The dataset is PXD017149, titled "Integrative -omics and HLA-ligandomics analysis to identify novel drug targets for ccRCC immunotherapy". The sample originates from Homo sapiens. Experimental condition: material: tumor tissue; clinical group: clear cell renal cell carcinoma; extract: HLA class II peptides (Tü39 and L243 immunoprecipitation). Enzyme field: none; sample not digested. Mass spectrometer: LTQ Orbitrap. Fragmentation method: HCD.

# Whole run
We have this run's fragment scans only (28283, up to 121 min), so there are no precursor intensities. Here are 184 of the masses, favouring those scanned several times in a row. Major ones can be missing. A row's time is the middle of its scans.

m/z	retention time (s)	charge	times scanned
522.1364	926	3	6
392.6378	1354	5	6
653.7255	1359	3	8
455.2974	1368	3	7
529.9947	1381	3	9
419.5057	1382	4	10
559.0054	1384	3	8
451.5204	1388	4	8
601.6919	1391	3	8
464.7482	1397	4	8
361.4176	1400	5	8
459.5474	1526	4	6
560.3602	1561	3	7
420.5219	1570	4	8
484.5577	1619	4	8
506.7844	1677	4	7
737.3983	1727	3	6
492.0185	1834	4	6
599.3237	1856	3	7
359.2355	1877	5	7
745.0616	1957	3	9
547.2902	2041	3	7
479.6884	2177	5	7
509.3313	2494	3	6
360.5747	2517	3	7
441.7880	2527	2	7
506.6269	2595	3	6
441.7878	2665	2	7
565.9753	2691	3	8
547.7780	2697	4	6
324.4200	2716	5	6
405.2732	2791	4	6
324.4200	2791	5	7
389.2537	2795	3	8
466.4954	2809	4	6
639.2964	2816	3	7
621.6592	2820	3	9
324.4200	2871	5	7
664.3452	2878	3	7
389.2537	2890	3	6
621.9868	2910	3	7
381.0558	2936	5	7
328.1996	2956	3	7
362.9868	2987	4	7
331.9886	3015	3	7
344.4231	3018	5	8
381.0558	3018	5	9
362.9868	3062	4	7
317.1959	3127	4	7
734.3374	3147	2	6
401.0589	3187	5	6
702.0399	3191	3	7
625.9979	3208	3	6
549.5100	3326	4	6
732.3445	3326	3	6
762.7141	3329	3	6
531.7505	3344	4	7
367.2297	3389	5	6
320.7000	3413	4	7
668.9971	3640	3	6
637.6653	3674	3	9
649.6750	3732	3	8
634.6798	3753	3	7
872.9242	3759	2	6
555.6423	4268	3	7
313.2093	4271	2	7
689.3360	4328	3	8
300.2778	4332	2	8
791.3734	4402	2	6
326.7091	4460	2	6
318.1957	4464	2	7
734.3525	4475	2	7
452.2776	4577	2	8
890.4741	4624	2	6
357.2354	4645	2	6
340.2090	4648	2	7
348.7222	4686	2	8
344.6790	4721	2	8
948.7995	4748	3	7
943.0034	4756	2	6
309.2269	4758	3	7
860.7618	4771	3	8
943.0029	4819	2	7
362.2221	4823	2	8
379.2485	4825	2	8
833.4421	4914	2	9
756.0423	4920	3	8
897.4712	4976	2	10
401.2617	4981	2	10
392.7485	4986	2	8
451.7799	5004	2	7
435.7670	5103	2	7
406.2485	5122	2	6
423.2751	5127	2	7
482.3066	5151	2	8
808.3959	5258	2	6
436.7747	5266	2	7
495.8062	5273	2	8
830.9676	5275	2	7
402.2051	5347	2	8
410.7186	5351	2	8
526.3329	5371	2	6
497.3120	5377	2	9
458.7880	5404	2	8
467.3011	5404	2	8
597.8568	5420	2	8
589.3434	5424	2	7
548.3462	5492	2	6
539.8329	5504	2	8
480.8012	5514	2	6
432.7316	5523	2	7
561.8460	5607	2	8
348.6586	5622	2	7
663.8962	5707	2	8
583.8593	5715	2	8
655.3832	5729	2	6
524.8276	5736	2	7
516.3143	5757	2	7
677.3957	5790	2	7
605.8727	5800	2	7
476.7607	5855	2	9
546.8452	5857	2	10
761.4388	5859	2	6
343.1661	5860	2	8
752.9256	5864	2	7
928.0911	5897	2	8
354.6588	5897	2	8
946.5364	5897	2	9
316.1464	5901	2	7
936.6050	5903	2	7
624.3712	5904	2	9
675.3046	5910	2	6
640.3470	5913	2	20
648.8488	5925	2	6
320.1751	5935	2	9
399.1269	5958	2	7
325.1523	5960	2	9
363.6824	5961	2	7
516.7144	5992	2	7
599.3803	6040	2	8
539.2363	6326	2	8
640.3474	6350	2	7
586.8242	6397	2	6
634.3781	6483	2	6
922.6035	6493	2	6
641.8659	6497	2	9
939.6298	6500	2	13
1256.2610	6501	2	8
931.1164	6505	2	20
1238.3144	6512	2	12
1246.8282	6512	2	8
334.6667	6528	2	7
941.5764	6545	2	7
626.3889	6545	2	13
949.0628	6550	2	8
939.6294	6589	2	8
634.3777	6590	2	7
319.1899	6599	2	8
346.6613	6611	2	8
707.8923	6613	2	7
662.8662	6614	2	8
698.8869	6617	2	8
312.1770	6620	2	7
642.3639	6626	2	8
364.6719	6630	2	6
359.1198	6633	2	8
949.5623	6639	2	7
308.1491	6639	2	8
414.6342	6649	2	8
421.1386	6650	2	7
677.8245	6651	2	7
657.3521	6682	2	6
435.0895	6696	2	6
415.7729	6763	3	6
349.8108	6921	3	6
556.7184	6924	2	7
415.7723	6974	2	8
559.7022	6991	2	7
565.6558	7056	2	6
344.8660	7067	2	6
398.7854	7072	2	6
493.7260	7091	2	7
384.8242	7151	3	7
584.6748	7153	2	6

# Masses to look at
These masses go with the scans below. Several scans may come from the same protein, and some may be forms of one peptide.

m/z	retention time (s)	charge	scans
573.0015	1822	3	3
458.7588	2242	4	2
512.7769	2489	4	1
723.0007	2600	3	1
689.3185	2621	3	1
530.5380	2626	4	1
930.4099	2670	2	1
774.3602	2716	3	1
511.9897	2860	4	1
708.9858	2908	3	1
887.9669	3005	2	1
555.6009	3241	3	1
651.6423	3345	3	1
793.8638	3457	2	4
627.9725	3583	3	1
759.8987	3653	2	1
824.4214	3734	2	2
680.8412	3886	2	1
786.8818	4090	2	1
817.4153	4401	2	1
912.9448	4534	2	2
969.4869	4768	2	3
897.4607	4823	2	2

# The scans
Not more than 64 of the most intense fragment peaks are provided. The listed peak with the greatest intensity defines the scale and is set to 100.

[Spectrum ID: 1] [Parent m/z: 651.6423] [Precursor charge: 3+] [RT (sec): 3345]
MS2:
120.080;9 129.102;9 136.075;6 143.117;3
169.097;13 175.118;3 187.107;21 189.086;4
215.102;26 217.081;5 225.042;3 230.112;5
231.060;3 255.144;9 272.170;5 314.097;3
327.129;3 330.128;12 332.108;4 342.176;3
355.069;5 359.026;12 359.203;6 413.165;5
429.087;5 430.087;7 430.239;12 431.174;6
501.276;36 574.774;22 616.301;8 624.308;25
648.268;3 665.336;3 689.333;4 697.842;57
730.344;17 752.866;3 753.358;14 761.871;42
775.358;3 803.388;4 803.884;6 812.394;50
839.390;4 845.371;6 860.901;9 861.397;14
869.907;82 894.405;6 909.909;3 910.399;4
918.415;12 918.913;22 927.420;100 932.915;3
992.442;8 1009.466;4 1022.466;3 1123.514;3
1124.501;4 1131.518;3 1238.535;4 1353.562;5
Putative IDs:
- VDDTQFVRFDNDAASPR - 0.99
Protein: HLA class I histocompatibility antigen, alpha chain E (HLA-E, P13747)
Assignments: y16++ (927.420); y15++ (869.907); y12++ (697.842); y14++ (812.394); y13++ (761.871); y5 (501.276); b2 (215.102); y11++ (624.308); y10++ (574.774); y16-NH3++ (918.913); a2 (187.107); y7 (730.344); y13-NH3++ (753.358); y15-NH3++ (861.397); y4 (430.239); b3 (330.128); y16-H2O++ (918.415); y2-NH3 (255.144); imm(F) (120.080); y15-H2O++ (860.901); y6 (616.301); y9 (992.442); b4 (431.174); y8 (845.371); y3 (359.203); y14-NH3++ (803.884); int(DT) (217.081); b4-H2O (413.165); y2 (272.170); int(TQ) (230.112); y12-NH3++ (689.333); y14-H2O++ (803.388); int(DT-CO) (189.086); int(DDT) (332.108); y10-NH3 (1131.518); y1 (175.118); int(DDT-H2O) (314.097); int(DD) (231.060); y13-H2O++ (752.866); y3-NH3 (342.176)

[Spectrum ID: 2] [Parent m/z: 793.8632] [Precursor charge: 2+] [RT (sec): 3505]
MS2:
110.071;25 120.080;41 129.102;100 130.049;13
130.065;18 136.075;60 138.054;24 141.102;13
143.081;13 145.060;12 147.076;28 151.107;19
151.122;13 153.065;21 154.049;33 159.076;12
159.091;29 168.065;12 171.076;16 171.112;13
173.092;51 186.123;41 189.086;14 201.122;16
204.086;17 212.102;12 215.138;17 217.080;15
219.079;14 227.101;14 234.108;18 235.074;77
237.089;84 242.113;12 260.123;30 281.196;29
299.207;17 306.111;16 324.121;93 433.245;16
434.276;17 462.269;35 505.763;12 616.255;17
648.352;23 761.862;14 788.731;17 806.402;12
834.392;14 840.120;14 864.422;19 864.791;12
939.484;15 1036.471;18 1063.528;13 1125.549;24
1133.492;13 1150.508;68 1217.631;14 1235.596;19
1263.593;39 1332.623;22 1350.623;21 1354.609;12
Putative IDs:
- GKLYWTDGDNISM(+15.99)A - 0.99
Protein: Prolow-density lipoprotein receptor-related protein 1 (LRP1, Q07954)
Assignments: y3 (324.121); y2 (237.089); b10 (1150.508); imm(Y) (136.075); y2-CH4SO (173.092); b2 (186.123); b11 (1263.593); b4 (462.269); y3-CH4SO (260.123); b3-H2O (281.196); imm(W) (159.091); b5 (648.352); b12-H2O (1332.623); b12 (1350.623); b7 (864.422); a11 (1235.596); b9 (1036.471); b3 (299.207); a4 (434.276); y3-H2O (306.111); parent-CH4SO++ (761.862); y2-H2O (219.079); b10-NH3 (1133.492)

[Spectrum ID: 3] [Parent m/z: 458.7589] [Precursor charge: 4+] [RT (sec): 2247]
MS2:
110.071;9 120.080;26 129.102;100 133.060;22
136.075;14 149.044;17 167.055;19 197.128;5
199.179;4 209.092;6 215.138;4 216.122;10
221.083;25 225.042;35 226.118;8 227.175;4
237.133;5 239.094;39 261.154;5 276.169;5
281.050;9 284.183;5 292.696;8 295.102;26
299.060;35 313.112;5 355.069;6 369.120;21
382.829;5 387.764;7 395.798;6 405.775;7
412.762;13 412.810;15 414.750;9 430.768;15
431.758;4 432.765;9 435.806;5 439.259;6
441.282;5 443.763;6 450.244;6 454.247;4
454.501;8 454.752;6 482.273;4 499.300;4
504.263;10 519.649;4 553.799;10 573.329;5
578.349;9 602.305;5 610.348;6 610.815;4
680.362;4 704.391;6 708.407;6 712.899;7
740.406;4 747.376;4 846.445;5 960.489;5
Putative IDs:
- NKKQINVARLDGSFKN - 0.99
Protein: Prolow-density lipoprotein receptor-related protein 1 (LRP1, Q07954)
Assignments: imm(F) (120.080); y1 (133.060); y10++ (553.799); y9++ (504.263); b2-NH3 (226.118); parent-NH3++++ (454.501); b13++ (712.899); parent-NH3++++ isotope (454.752); b13-NH3++ (704.391); b6-H2O (708.407); y15+++ (573.329); y11-NH3++ (602.305); y2 (261.154); b4 (499.300); y11++ (610.815); b4-NH3 (482.273)

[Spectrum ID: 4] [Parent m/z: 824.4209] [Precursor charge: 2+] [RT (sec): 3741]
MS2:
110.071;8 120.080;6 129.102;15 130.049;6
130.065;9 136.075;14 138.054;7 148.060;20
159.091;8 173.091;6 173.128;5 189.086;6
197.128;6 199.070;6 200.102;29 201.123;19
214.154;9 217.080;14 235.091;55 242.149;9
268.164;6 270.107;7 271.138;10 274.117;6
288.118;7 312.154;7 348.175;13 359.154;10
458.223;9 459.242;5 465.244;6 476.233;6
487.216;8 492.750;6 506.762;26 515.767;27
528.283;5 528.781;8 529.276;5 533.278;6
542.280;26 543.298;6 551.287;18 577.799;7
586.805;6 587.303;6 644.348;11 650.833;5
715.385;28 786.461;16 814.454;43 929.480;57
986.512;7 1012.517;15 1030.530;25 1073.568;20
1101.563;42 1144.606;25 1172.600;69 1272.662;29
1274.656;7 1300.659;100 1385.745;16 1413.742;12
Putative IDs:
- LRSWTAVDTAAQISE - 0.99
Protein: HLA class I histocompatibility antigen, alpha chain E (HLA-E, P13747)
Assignments: b12 (1300.659); b11 (1172.600); b8 (929.480); y2 (235.091); b7 (814.454); b10 (1101.563); a12 (1272.662); int(AQ) (200.102); b6 (715.385); b9++ (515.767); b9-H2O++ (506.762); b10-H2O++ (542.280); b9 (1030.530); a11 (1144.606); a10 (1073.568); y1 (148.060); int(IS) (201.123); b10++ (551.287); a7 (786.461); a13 (1385.745); b9-H2O (1012.517); y2-H2O (217.080); y3 (348.175); b13 (1413.742); b5 (644.348); int(AAQ) (271.138); int(DTAA) (359.154); y4-H2O (458.223); int(QI) (242.149); int(QI-CO) (214.154); imm(W) (159.091); int(DTA) (288.118); int(DTA-H2O) (270.107); b11-H2O++ (577.799); int(TA) (173.091); b8++ (465.244); y1-H2O (130.049); int(SW) (274.117); b4 (543.298); y4 (476.233); b11++ isotope (587.303); b11++ (586.805); b12++ (650.833); int(IS-CO) (173.128)

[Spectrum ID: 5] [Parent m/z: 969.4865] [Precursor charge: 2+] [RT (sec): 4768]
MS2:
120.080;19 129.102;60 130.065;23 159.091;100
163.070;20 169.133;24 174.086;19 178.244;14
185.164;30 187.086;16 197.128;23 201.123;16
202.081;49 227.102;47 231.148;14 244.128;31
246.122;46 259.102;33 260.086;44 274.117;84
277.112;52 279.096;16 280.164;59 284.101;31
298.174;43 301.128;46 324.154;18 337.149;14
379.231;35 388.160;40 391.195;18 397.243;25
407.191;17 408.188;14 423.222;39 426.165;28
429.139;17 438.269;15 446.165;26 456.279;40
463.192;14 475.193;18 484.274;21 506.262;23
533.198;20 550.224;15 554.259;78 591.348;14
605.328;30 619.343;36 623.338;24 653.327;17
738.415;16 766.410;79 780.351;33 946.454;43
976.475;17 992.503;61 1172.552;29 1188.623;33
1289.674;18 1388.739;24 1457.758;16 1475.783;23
Putative IDs:
- LVKDYFPEPVTVSWNSG - 0.99
Protein: Immunoglobulin gamma-1 heavy chain (P0DOX5) (or a close relative)
Assignments: imm(W) (159.091); b6 (766.410); int(KDYF) (554.259); b8 (992.503); int(PVT-H2O) (280.164); y3 (277.112); y3-NH3 (260.086); y9 (946.454); int(PVT) (298.174); int(SWN) (388.160); b4 (456.279); int(PEPV) (423.222); b5 (619.343); b10 (1188.623); y3-H2O (259.102); a2 (185.164); y11 (1172.552); int(DYF) (426.165); y4-NH3 (446.165); int(PVTV) (397.243); int(PEPVTV) (623.338); b12 (1388.739); int(VKDY) (506.262); b13 (1475.783); int(PVTVS) (484.274); y2 (163.070); y5-NH3 (533.198); imm(F) (120.080); int(PEP) (324.154); b11 (1289.674); int(SWNS) (475.193); int(KDY) (407.191); a6 (738.415); b13-H2O (1457.758); b4-H2O (438.269); y5 (550.224); int(YFP) (408.188); a5 (591.348); y4 (463.192)

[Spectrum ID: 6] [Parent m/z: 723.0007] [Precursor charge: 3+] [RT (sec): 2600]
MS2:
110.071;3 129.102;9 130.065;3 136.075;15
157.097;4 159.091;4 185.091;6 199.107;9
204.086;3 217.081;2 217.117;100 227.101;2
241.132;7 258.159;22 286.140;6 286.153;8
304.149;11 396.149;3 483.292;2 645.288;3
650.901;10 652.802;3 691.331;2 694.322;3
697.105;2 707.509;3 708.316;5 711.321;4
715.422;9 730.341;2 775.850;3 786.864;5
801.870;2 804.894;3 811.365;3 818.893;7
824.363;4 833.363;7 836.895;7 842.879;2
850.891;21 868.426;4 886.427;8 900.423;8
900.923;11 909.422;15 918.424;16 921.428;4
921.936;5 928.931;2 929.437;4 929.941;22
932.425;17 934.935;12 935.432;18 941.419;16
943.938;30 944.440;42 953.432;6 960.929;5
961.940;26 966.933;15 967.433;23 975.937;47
Putative IDs:
- WVPERAESRAM(+15.99)ENQYSPT - 0.90
Protein: Complement component C1q receptor (CD93, Q9NPY3)
Assignments: y2 (217.117); b16++ (975.937); b16-NH3++ (967.433); a2 (258.159); b14++ (850.891); b15++ (932.425); y16++ (941.419); imm(Y) (136.075); b16-H2O++ (966.933); y16-CH4SO++ (909.422); y3 (304.149); y2-H2O (199.107); b2 (286.153); int(SP) (185.091); y3-H2O (286.140); b13++ (786.864); b7 (868.426); imm(W) (159.091); int(SP-CO) (157.097); int(ES) (217.081); int(PE) (227.101)

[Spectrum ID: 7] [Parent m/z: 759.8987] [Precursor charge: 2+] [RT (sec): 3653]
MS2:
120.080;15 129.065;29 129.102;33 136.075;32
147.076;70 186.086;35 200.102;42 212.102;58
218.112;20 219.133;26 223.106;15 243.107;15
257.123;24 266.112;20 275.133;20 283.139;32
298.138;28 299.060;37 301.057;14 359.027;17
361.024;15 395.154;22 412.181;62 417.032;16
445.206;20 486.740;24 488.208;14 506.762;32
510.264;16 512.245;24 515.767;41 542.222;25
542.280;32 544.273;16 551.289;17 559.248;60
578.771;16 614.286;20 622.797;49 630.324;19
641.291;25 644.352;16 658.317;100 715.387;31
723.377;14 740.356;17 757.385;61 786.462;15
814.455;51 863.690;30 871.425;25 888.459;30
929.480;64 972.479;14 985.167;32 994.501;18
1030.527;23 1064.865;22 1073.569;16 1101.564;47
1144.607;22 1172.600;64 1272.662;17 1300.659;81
Compared with scan 4, the neutral mass is about 129.04 Da lighter. Recurring here: that scan's b7, b8, b9, b9++, b10, b10++, b11 and b12. Moved by the same mass: scan 4's y3 to 219.133 (y2 here).
Putative IDs:
- LRSWTAVDTAAQIS - 0.99
Protein: HLA class I histocompatibility antigen, alpha chain E (HLA-E, P13747)
Assignments: b12 (1300.659); b8 (929.480); b11 (1172.600); b7 (814.455); b10 (1101.564); b9++ (515.767); b9-H2O++ (506.762); b10-H2O++ (542.280); b6 (715.387); y2 (219.133); b9 (1030.527); a11 (1144.607); b10++ (551.289); a12 (1272.662); a10 (1073.569); b5 (644.352); a7 (786.462)
Likely co-fragmented peptide: NPAEFVVNTSNAGAGA (2+), giving y2 (147.076); b2 (212.102); y3 (218.112); y4 (275.133); b3 (283.139); b4 (412.181); b5 (559.248); b6 (658.317); b7 (757.385); b8 (871.425); b9 (972.479)

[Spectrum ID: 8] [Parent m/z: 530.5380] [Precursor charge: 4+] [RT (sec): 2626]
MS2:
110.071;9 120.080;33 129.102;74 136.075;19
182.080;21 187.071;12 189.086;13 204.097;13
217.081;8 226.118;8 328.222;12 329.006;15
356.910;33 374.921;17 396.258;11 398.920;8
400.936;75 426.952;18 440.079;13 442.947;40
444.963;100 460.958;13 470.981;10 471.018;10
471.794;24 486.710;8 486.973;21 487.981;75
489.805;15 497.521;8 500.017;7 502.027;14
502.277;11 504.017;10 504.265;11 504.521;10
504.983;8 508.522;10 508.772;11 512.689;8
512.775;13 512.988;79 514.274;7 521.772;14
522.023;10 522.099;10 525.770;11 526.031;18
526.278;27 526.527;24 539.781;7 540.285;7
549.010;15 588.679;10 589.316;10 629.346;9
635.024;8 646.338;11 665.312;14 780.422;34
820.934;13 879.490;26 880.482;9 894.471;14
Putative IDs:
- DTNKKQINVARLDGSFKNA - 0.90
Protein: Prolow-density lipoprotein receptor-related protein 1 (LRP1, Q07954)
Assignments: imm(F) (120.080); parent-NH3++++ (526.278); parent-NH3++++ isotope (526.527); parent-H2O++++ (526.031); b16++ (894.471); b15++ (820.934); b9-NH3++ (512.775); a2 (189.086); y2 (204.097); y2-NH3 (187.071); y9++ (504.265); y12++ (646.338); y11++ (589.316); y17+++ (635.024); b2 (217.081); y10++ (539.781); y10++ isotope (540.285)

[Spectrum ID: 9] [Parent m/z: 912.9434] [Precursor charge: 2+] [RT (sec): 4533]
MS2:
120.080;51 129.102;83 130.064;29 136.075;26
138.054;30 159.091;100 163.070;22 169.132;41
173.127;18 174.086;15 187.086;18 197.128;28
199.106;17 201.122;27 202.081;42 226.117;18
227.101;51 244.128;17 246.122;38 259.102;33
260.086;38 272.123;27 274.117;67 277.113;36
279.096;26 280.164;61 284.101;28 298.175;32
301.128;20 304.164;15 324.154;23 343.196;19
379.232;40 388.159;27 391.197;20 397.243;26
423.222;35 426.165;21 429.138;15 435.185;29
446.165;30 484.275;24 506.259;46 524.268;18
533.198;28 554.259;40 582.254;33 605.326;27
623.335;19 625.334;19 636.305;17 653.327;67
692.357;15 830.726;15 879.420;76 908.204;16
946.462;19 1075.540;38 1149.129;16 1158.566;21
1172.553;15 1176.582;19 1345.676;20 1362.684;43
Compared with scan 5, this peptide measures about 113.09 Da lighter. Shared peaks include that scan's y2, y3, y9 and y11. Shifted by that mass: scan 5's b4 to 343.196 (b3 here), b5 to 506.259 (b4 here), b6 to 653.327 (b5 here), b8 to 879.420 (b7 here), b10 to 1075.540 (b9 here).
Putative IDs:
- VKDYFPEPVTVSWNSG - 0.99
Protein: Immunoglobulin gamma-1 heavy chain (P0DOX5) (or a close relative)
Assignments: imm(W) (159.091); b7 (879.420); b5 (653.327); int(PVT-H2O) (280.164); imm(F) (120.080); b4 (506.259); b12 (1362.684); int(KDYF) (554.259); b9 (1075.540); y3-NH3 (260.086); y3 (277.113); int(PEPV) (423.222); y3-H2O (259.102); int(PVT) (298.175); y4-NH3 (446.165); y5-NH3 (533.198); int(SWN) (388.159); int(PVTV) (397.243); imm(Y) (136.075); int(PVTVS) (484.275); int(PEP) (324.154); y2 (163.070); int(DYF) (426.165); b10 (1176.582); int(PEPVTV) (623.335); y9 (946.462); a5 (625.334); b3 (343.196); int(PEPVT) (524.268); b5-NH3 (636.305); y11 (1172.553)

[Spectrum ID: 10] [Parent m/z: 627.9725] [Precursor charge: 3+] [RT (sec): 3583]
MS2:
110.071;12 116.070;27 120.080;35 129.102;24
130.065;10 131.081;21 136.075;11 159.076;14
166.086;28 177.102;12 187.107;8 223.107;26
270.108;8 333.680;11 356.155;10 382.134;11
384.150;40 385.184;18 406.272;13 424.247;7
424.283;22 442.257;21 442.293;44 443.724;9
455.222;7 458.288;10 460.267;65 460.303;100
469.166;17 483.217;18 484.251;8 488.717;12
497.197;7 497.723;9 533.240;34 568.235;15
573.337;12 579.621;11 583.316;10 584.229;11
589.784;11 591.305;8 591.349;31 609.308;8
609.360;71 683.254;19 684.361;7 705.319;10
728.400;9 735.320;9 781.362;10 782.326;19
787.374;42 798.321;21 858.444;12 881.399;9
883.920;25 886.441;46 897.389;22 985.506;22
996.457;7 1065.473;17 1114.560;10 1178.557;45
Putative IDs:
- RTPEVTCVVVDVSHEDP - 0.99
Protein: Immunoglobulin gamma-1 heavy chain (P0DOX5) (or a close relative)
Assignments: b8 (886.441); b7 (787.374); y1 (116.070); b16++ (883.920); y8 (897.389); b9 (985.506); y7 (798.321); b7-H2O++ (385.184); int(SHED) (469.166); a8 (858.444); imm(H) (110.071); y5 (584.229); b6-H2O++ (333.680); int(HED) (382.134); b5 (583.316); b8++ (443.724); b4 (484.251); b11-H2O++ (591.305); y9 (996.457); b6 (684.361); y4 (497.197)

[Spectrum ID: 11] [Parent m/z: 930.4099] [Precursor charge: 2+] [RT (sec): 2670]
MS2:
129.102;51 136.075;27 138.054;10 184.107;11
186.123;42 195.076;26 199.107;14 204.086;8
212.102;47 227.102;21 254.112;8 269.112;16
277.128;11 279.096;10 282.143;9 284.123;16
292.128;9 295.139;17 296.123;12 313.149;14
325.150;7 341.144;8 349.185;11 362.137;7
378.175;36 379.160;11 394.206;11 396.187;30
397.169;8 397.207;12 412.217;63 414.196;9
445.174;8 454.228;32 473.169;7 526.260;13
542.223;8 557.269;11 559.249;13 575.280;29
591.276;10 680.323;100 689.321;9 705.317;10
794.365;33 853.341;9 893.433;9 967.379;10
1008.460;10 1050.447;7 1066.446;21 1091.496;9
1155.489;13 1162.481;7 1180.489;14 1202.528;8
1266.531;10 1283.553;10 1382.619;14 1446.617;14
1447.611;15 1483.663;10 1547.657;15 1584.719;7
Putative IDs:
- NPTTYQM(+15.99)DVNPEGKYS - 0.99
Protein: Epidermal growth factor receptor (EGFR, P00533)
Assignments: y6 (680.323); int(PEGK) (412.217); b2 (212.102); int(GK) (186.123); y7 (794.365); y4 (454.228); b4-H2O (396.187); int(PEGKY) (575.280); imm(Y) (136.075); b2-NH3 (195.076); int(PE) (227.102); b9 (1066.446); b3-H2O (295.139); y2 (269.112); int(PEG) (284.123); y13 (1547.657); y12 isotope (1447.611); y12-CH4SO (1382.619); b3 (313.149); b10 (1180.489); y12 (1446.617); int(PT) (199.107); y10 (1155.489); b5-H2O (559.249); y3 (397.207); b3-NH3 (296.123); a2 (184.107); int(GKY) (349.185); y13-CH4SO (1483.663); y11 (1283.553); y9 (1008.460); int(PTTYQ) (591.276); y11-NH3 (1266.531); b6 (705.317); b8 (967.379); y8 (893.433); b4 (414.196); int(YQ) (292.128); y10-CH4SO (1091.496); b4-NH3 (397.169); int(NPE) (341.144); y14-CH4SO (1584.719); int(M(+15.99)DV) (362.137); b10-H2O (1162.481)

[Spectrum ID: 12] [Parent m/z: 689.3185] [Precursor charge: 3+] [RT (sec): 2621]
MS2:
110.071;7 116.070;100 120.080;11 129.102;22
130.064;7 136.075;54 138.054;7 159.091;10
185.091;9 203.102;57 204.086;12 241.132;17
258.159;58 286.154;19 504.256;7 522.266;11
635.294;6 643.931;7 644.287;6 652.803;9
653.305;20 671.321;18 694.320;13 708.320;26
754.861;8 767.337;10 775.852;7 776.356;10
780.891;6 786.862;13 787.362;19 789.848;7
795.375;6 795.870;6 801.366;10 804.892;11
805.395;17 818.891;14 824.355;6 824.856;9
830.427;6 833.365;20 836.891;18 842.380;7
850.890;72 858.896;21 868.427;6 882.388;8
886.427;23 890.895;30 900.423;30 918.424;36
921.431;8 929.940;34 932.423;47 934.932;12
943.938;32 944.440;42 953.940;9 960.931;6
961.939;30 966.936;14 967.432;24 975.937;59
Against scan 6, this peptide measures about 101.05 Da lighter. Recurring here: scan 6's b2, b7, b13++, b14++, b15++ and b16++. Shifted by that mass, divided by the ion's charge: that scan's y2 to 116.070 (y1 here), y3 to 203.102 (y2 here), y16++ to 890.895 (y15++ here).
Putative IDs:
- WVPERAESRAM(+15.99)ENQYSP - 0.90
Protein: Complement component C1q receptor (CD93, Q9NPY3)
Assignments: y1 (116.070); b14++ (850.890); b16++ (975.937); a2 (258.159); y2 (203.102); imm(Y) (136.075); b15++ (932.423); y15++ (890.895); b16-NH3++ (967.432); y15-CH4SO++ (858.896); y14-H2O++ (833.365); b2 (286.154); b13++ isotope (787.362); b16-H2O++ (966.936); b13++ (786.862); imm(W) (159.091); y2-H2O (185.091); y15-NH3++ (882.388); b7 (868.427)

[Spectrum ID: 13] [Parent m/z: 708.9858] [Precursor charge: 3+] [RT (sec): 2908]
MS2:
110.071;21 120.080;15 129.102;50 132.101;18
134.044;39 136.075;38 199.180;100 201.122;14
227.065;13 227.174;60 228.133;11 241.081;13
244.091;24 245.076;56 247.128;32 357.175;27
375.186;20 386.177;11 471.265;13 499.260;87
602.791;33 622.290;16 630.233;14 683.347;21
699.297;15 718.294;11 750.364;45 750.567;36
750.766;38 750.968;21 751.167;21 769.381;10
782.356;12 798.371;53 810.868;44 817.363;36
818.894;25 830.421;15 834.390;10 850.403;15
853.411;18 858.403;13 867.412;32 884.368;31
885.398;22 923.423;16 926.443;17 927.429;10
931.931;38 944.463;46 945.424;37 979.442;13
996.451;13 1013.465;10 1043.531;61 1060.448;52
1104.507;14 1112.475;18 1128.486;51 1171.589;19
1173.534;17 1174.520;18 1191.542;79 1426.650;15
Putative IDs:
- DRNLPSDSQDLGQHGLEED - 0.99
Protein: Serglycin (SRGN, P10124)
Assignments: b4 (499.260); y2-H2O (245.076); b7 (798.371); b10 (1128.486); b15++ (810.868); y1 (134.044); b17++ (931.931); b16++ (867.412); y8 (884.368); int(QDL) (357.175); b8 (885.398); b6 (683.347); imm(H) (110.071); y10 (1112.475); b17-NH3++ (923.423); y6 (699.297); b13 (1426.650); int(PSDSQD) (630.233); b16-H2O++ (858.403); a4 (471.265); b18++ (996.451); y9-H2O (979.442); b14++ (782.356); b3 (386.177); b9 (1013.465)
Likely co-fragmented peptide: ILSGDKSENVQDL (2+), giving y1 (132.101); b2 (227.174); y2 (247.128); y3 (375.186); b8 (830.421); b9 (944.463); b10 (1043.531); y10 (1104.507); b11 (1171.589); y11 (1191.542)

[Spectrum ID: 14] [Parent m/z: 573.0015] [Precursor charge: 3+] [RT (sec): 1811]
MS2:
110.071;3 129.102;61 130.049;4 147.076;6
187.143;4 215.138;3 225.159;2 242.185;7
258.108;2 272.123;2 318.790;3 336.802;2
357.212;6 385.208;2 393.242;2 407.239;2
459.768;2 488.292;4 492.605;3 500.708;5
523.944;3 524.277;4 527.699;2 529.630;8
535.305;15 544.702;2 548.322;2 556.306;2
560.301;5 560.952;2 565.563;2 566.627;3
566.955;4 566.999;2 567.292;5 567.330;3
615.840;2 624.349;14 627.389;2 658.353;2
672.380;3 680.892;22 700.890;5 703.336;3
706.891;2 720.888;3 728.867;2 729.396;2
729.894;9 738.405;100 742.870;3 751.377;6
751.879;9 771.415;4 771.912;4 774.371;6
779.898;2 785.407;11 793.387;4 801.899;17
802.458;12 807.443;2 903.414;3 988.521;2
Putative IDs:
- LKDIKVFNRDRQKG - 0.90
Protein: Prolow-density lipoprotein receptor-related protein 1 (LRP1, Q07954)
Assignments: y12++ (738.405); y11++ (680.892); y13+++ (535.305); y10++ (624.349); y13++ (802.458); y12-NH3++ (729.894); b2 (242.185); b3 (357.212); y9++ (560.301); y4 (488.292); y12+++ (492.605); parent-H2O+++ isotope (567.330); y11-NH3++ (672.380); y12-H2O++ (729.396); y10-NH3++ (615.840); parent-H2O+++ (566.999); b2-NH3 (225.159)
Likely co-fragmented peptide: ITQRKWEAAREAEQ (3+), giving y1 (147.076); b2 (215.138); b5 (627.389); y6 (703.336); y7 (774.371); y8 (903.414)

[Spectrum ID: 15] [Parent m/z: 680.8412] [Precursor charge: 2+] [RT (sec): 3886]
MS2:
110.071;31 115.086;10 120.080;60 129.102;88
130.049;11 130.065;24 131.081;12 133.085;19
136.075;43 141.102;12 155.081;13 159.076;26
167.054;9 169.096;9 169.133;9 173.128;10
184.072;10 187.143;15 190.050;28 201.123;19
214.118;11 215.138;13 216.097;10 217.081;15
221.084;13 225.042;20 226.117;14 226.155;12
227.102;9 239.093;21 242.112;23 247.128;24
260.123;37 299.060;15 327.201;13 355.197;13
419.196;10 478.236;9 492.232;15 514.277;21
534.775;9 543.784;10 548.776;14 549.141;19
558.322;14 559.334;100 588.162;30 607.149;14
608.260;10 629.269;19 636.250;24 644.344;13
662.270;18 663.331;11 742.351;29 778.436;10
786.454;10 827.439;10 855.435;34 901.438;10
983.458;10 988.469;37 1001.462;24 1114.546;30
Putative IDs:
- TGTLSQEHFLLD - 0.99
Protein: Aminopeptidase N (ANPEP, P15144)
Assignments: imm(F) (120.080); y8 (988.469); b3 (260.123); imm(H) (110.071); b10 (1114.546); b2 (159.076); y2 (247.128); b9 (1001.462); b3-H2O (242.112); b9-H2O++ (492.232); b10-H2O++ (548.776); b4-H2O (355.197); y5 (644.344); a2 (131.081); y7 (901.438); b9-H2O (983.458)

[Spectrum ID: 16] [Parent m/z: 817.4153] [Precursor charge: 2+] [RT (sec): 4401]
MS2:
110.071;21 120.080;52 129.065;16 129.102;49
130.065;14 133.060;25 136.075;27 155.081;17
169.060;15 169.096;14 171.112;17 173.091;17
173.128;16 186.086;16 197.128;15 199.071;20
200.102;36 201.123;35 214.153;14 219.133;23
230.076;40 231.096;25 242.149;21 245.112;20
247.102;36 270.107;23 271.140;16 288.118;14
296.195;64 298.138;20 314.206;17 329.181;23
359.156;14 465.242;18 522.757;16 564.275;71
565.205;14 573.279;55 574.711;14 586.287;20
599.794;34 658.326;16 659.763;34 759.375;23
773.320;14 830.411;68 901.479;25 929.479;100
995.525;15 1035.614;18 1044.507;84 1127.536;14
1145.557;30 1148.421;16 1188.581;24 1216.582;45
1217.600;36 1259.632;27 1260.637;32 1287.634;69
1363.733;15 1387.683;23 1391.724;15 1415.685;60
Relative to scan 7, the neutral mass is about 115.03 Da heavier. The peaks in common include that scan's y2. Shifted by that mass: scan 7's b5 to 759.375 (b6 here), b6 to 830.411 (b7 here), b7 to 929.479 (b8 here), b8 to 1044.507 (b9 here), b9 to 1145.557 (b10 here).
Putative IDs:
- DLRSWTAVDTAAQIS - 0.99
Protein: HLA class I histocompatibility antigen, alpha chain E (HLA-E, P13747)
Assignments: b8 (929.479); b9 (1044.507); b10-H2O++ (564.275); b12 (1287.634); b7 (830.411); b13 (1415.685); b10++ (573.279); b11 (1216.582); int(AQ) (200.102); a2 (201.123); b11-H2O++ (599.794); a12 isotope (1260.637); b10 (1145.557); a12 (1259.632); a8 (901.479); y3-H2O (329.181); y2 (219.133); b6 (759.375); int(DTA-H2O) (270.107); y13-H2O (1387.683); int(QI) (242.149); b8++ (465.242); int(TA-H2O) (155.081); int(AV) (171.112); int(TA) (173.091); b9++ (522.757); int(AAQ) (271.140); b5 (658.326); b10-H2O (1127.536); int(DTA) (288.118); int(DTAA) (359.156); int(QI-CO) (214.153)

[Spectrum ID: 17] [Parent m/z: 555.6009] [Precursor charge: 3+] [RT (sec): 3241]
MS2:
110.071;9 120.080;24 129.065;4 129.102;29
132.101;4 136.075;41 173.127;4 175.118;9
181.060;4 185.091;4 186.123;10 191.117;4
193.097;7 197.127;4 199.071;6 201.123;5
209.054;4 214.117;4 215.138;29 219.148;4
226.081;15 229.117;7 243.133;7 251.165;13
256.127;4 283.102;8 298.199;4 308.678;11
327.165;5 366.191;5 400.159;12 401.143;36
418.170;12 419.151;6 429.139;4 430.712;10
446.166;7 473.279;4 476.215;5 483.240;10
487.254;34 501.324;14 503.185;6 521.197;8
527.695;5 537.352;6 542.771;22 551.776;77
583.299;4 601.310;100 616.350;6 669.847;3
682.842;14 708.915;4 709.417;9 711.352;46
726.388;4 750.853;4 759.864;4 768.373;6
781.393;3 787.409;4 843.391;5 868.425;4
Putative IDs:
- ENGYVEIEDDIGRR - 0.99
Protein: Inhibin beta A chain (INHBA, P08476)
Assignments: y10++ (601.310); y9++ (551.776); y12++ (711.352); imm(Y) (136.075); y8++ (487.254); int(EI-CO) (215.138); y9-H2O++ (542.771); b2-H2O (226.081); y11++ (682.842); y4 (501.324); y4++ (251.165); y5++ (308.678); y7++ (430.712); y1 (175.118); b3-H2O (283.102); int(EI) (243.133); b4-H2O (446.166); int(VE) (229.117); y5 (616.350); y13++ (768.373); y6++ (366.191); y7-NH3 (843.391); int(VE-CO) (201.123); y13-NH3++ (759.864)

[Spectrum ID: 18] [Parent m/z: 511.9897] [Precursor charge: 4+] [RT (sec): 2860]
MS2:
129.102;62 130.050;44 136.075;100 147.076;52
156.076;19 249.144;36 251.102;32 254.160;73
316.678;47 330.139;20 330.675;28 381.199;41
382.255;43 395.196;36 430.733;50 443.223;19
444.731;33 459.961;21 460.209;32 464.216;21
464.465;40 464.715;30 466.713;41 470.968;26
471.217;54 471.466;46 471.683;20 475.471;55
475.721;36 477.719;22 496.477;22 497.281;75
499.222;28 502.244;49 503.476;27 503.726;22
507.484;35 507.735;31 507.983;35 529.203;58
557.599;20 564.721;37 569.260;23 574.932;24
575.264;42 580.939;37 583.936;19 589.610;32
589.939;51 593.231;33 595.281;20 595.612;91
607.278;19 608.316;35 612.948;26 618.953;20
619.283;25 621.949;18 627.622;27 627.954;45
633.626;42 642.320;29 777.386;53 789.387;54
Putative IDs:
- EYGTSCDKTTAVEYNKVH - 0.90
Protein: Zinc finger protein 658 (ZNF658, Q5TYW1) (or a close relative)
Assignments: imm(Y) (136.075); y4 (497.281); y6 (789.387); y6++ (395.196); y4++ (249.144); parent-NH3++++ isotope (507.983); parent-H2O++++ (507.484); y7++ (444.731); parent-NH3++++ (507.735); y5++ (330.675); y1 (156.076)

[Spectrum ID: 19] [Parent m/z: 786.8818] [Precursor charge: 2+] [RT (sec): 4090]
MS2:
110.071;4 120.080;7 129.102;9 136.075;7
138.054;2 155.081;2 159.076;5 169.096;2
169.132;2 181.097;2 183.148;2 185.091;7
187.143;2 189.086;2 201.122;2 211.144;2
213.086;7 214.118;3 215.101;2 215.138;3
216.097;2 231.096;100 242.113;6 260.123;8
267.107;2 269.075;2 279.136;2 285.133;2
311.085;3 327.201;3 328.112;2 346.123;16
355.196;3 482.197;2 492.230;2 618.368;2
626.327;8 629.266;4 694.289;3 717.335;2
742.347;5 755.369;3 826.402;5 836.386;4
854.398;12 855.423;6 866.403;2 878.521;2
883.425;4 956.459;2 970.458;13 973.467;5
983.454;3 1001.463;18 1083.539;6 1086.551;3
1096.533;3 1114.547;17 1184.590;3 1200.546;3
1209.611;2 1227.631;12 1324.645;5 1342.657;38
Compared with scan 15, the neutral mass is about 212.08 Da heavier. Recurring here: scan 15's b2, b3, b9 and b10. Shifted by that mass: scan 15's y8 to 1200.546 (y10 here).
Putative IDs:
- TGTLSQEHFLLDPD - 0.99
Protein: Aminopeptidase N (ANPEP, P15144)
Assignments: y2 (231.096); b12 (1342.657); b9 (1001.463); b10 (1114.547); y3 (346.123); b8 (854.398); b11 (1227.631); b3 (260.123); y2-H2O (213.086); imm(F) (120.080); b3-H2O (242.113); b12-H2O (1324.645); b2 (159.076); a9 (973.467); a8 (826.402); b8-H2O (836.386); imm(H) (110.071); b10-H2O (1096.533); b4-H2O (355.196); y10 (1200.546); a10 (1086.551); b9-H2O (983.454); int(TL) (215.138); b9-H2O++ (492.230); int(SQEH) (482.197); int(LS) (201.122); int(HF) (285.133); int(SQ) (216.097); int(TL-CO) (187.143); b11-H2O (1209.611); y3-H2O (328.112); int(EH) (267.107); b7 (717.335)

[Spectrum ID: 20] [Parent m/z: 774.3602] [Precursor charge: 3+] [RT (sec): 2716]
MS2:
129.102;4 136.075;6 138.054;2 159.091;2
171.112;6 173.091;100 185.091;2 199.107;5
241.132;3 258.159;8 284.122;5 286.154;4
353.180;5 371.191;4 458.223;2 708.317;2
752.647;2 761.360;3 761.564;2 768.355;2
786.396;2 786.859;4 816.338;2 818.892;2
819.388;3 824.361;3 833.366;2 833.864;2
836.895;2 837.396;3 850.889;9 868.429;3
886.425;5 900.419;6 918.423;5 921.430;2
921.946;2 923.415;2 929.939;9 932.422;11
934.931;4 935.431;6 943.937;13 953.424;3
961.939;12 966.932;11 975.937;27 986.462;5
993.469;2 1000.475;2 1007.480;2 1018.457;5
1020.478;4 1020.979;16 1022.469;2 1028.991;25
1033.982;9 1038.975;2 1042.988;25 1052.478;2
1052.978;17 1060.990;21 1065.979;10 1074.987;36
Against scan 6, this peptide measures about 154.08 Da heavier. The peaks in common include scan 6's b2, b7, b13++, b14++, b15++ and b16++. Shifted by that mass, divided by the ion's charge: scan 6's y2 to 371.191 (y4 here), y3 to 458.223 (y5 here), y16++ to 1018.457 (y18++ here).
Putative IDs:
- WVPERAESRAM(+15.99)ENQYSPTPG - 0.90
Protein: Complement component C1q receptor (CD93, Q9NPY3)
Assignments: y2 (173.091); b18++ (1074.987); b16++ (975.937); b15++ (932.422); b16-H2O++ (966.932); b18-H2O++ (1065.979); b14++ (850.889); a2 (258.159); int(PT-CO) (171.112); imm(Y) (136.075); int(PT) (199.107); y18++ (1018.457); y4-H2O (353.180); y18-CH4SO++ (986.462); y4 (371.191); b2 (286.154); b13++ (786.859); b7 (868.429); int(SP) (185.091); parent-H2O+++ (768.355); y5 (458.223); b15-H2O++ (923.415); imm(W) (159.091)

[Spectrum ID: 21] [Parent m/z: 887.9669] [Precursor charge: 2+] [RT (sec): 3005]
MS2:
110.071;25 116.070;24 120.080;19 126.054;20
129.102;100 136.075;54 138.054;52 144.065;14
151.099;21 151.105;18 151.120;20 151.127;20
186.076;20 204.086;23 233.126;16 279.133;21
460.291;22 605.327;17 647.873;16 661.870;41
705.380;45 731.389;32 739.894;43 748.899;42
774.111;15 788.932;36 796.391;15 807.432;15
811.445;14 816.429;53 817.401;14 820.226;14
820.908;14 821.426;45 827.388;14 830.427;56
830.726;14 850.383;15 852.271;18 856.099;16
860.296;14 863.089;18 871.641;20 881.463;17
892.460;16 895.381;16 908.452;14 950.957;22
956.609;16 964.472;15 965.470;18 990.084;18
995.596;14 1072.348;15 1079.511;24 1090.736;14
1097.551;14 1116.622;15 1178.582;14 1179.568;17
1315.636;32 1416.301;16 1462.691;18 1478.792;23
Putative IDs:
- LAKFHVDRNQLSSYP - 0.99
Protein: Chondroadherin (CHAD, O15335)
Assignments: b14++ (830.427); imm(Y) (136.075); b12++ (705.380); b14-H2O++ (821.426); b13-H2O++ (739.894); b13++ (748.899); b11++ (661.870); y11 (1315.636); imm(H) (110.071); y1 (116.070); y9 (1079.511); b13-H2O (1478.792); b4 (460.291); y2 (279.133); imm(F) (120.080); y8 isotope (965.470); y12 (1462.691); b10++ (605.327); y8 (964.472); y10 (1178.582); b7 (811.445)

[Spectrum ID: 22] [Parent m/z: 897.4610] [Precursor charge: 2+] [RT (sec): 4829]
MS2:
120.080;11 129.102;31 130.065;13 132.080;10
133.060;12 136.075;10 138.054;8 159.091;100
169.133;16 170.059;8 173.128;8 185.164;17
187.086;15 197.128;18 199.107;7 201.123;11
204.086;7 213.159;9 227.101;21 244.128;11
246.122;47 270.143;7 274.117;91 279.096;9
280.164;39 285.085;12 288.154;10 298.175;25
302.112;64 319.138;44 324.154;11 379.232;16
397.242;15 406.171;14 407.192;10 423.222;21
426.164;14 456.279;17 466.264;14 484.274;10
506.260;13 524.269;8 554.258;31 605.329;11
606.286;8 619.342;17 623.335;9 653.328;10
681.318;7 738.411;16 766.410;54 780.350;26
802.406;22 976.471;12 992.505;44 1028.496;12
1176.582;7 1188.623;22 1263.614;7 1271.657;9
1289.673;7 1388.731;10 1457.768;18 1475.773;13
Compared with scan 5, the neutral mass is about 144.05 Da lighter. Shared peaks include scan 5's b4, b5, b6, b8, b10, b11, b12 and b13. Moved by the same mass: scan 5's y3 to 133.060 (y1 here), y4 to 319.138 (y2 here), y5 to 406.171 (y3 here), y9 to 802.406 (y7 here), y11 to 1028.496 (y9 here).
Putative IDs:
- LVKDYFPEPVTVSWN - 0.99
Protein: Immunoglobulin gamma-1 heavy chain (P0DOX5) (or a close relative)
Assignments: imm(W) (159.091); int(SW) (274.117); y2-NH3 (302.112); b6 (766.410); int(SW-CO) (246.122); b8 (992.505); y2 (319.138); int(PVT-H2O) (280.164); int(KDYF) (554.258); int(PVT) (298.175); y7 (802.406); b10 (1188.623); int(PEPV) (423.222); int(PE) (227.101); b13-H2O (1457.768); int(PV) (197.128); b4 (456.279); b5 (619.342); a2 (185.164); int(PV-CO) (169.133); a6 (738.411); int(PVTV) (397.242); y3 (406.171); int(DYF) (426.164); int(VKDY) (506.260); b13 (1475.773); y9 (1028.496); y1 (133.060); int(KD) (244.128); imm(F) (120.080); int(VT) (201.123); int(PEP) (324.154); int(KDY) (407.192); b12 (1388.731); int(PVTVS) (484.274); int(TVS) (288.154); imm(Y) (136.075); int(PEPVTV) (623.335); b2 (213.159); int(DY) (279.096); b11-H2O (1271.657); int(PEPVT) (524.269); y5 (606.286); int(VT-CO) (173.128); b11 (1289.673); int(TVS-H2O) (270.143); int(PE-CO) (199.107)

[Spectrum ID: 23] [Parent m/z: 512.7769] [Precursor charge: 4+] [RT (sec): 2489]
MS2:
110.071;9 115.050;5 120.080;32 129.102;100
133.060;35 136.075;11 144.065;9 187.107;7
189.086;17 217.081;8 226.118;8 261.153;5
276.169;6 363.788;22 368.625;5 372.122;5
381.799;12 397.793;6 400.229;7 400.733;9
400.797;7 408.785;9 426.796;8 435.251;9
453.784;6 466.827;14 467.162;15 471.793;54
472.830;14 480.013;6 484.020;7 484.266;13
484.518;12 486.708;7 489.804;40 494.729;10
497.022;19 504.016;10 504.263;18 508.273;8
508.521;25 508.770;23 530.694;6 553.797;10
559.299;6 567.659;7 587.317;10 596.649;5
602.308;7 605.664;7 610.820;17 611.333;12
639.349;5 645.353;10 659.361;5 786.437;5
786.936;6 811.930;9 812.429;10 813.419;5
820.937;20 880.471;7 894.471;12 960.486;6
Compared with scan 8, this peptide measures about 71.04 Da lighter. The peaks in common include scan 8's b2, b15++ and b16++. Shifted by that mass, divided by the ion's charge: scan 8's y10++ to 504.263 (y9++ here), y11++ to 553.797 (y10++ here), y12++ to 610.820 (y11++ here), y17+++ to 611.333 (y16+++ here).
Putative IDs:
- DTNKKQINVARLDGSFKN - 0.90
Protein: Prolow-density lipoprotein receptor-related protein 1 (LRP1, Q07954)
Assignments: y1 (133.060); imm(F) (120.080); parent-NH3++++ (508.521); parent-NH3++++ isotope (508.770); b15++ (820.937); y9++ (504.263); y11++ (610.820); a2 (189.086); y17++++ isotope (484.266); y16+++ (611.333); y17++++ 2nd isotope (484.518); b16++ (894.471); y10++ (553.797); b15-NH3++ (812.429); b5 (587.317); b15-H2O++ (811.930); parent-H2O++++ (508.273); b2 (217.081); y17++++ (484.020); y11-NH3++ (602.308); y14-NH3++ (786.936); b16+++ (596.649); y1-H2O (115.050); y2 (261.153); y14-H2O++ (786.437); b17+++ (639.349)

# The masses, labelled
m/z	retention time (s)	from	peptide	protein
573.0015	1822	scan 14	LKDIKVFNRDRQKG	LRP1
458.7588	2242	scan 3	NKKQINVARLDGSFKN	LRP1
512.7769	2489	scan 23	DTNKKQINVARLDGSFKN	LRP1
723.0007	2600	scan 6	WVPERAESRAM(+15.99)ENQYSPT	CD93
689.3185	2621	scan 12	WVPERAESRAM(+15.99)ENQYSP	CD93
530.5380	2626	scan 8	DTNKKQINVARLDGSFKNA	LRP1
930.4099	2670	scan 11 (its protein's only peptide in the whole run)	NPTTYQM(+15.99)DVNPEGKYS	EGFR (rests on one peptide)
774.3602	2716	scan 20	WVPERAESRAM(+15.99)ENQYSPTPG	CD93
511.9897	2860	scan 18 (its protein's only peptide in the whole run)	EYGTSCDKTTAVEYNKVH	ZNF658 (or a close relative) (rests on one peptide)
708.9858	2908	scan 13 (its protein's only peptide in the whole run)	DRNLPSDSQDLGQHGLEED	SRGN (rests on one peptide)
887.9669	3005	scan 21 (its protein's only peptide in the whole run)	LAKFHVDRNQLSSYP	CHAD (rests on one peptide)
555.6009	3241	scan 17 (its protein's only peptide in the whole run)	ENGYVEIEDDIGRR	INHBA (rests on one peptide)
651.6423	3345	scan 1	VDDTQFVRFDNDAASPR	HLA-E
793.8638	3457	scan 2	GKLYWTDGDNISM(+15.99)A	LRP1
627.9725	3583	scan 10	RTPEVTCVVVDVSHEDP	Immunoglobulin gamma-1 heavy chain (P0DOX5) (or a close relative)
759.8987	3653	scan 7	LRSWTAVDTAAQIS	HLA-E
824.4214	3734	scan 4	LRSWTAVDTAAQISE	HLA-E
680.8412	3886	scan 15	TGTLSQEHFLLD	ANPEP
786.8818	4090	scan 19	TGTLSQEHFLLDPD	ANPEP
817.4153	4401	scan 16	DLRSWTAVDTAAQIS	HLA-E
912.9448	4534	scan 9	VKDYFPEPVTVSWNSG	Immunoglobulin gamma-1 heavy chain (P0DOX5) (or a close relative)
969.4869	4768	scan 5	LVKDYFPEPVTVSWNSG	Immunoglobulin gamma-1 heavy chain (P0DOX5) (or a close relative)
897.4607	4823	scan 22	LVKDYFPEPVTVSWN	Immunoglobulin gamma-1 heavy chain (P0DOX5) (or a close relative)

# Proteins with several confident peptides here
- Scans 1, 4, 7 and 16: 4 peptides of HLA class I histocompatibility antigen, alpha chain E (HLA-E, P13747). These scans cover residues 49-65 and 150-165 of its 358 residues.
- Scans 2, 3, 8, 14 and 23: 5 peptides of Prolow-density lipoprotein receptor-related protein 1 (LRP1, Q07954). These scans cover residues 1678-1696, 1714-1727 and 2142-2155 of its 4544 residues.
- Scans 5, 9, 10 and 22: 4 peptides of Immunoglobulin gamma-1 heavy chain (P0DOX5). These scans cover residues 147-163 and 257-273 of its 449 residues. Each could also come from a close relative.
- Scans 6, 12 and 20: 3 peptides of Complement component C1q receptor (CD93, Q9NPY3). These scans cover residues 630-649 of its 652 residues.
- Scans 15 and 19: 2 peptides of Aminopeptidase N (ANPEP, P15144). These scans cover residues 558-571 of its 967 residues.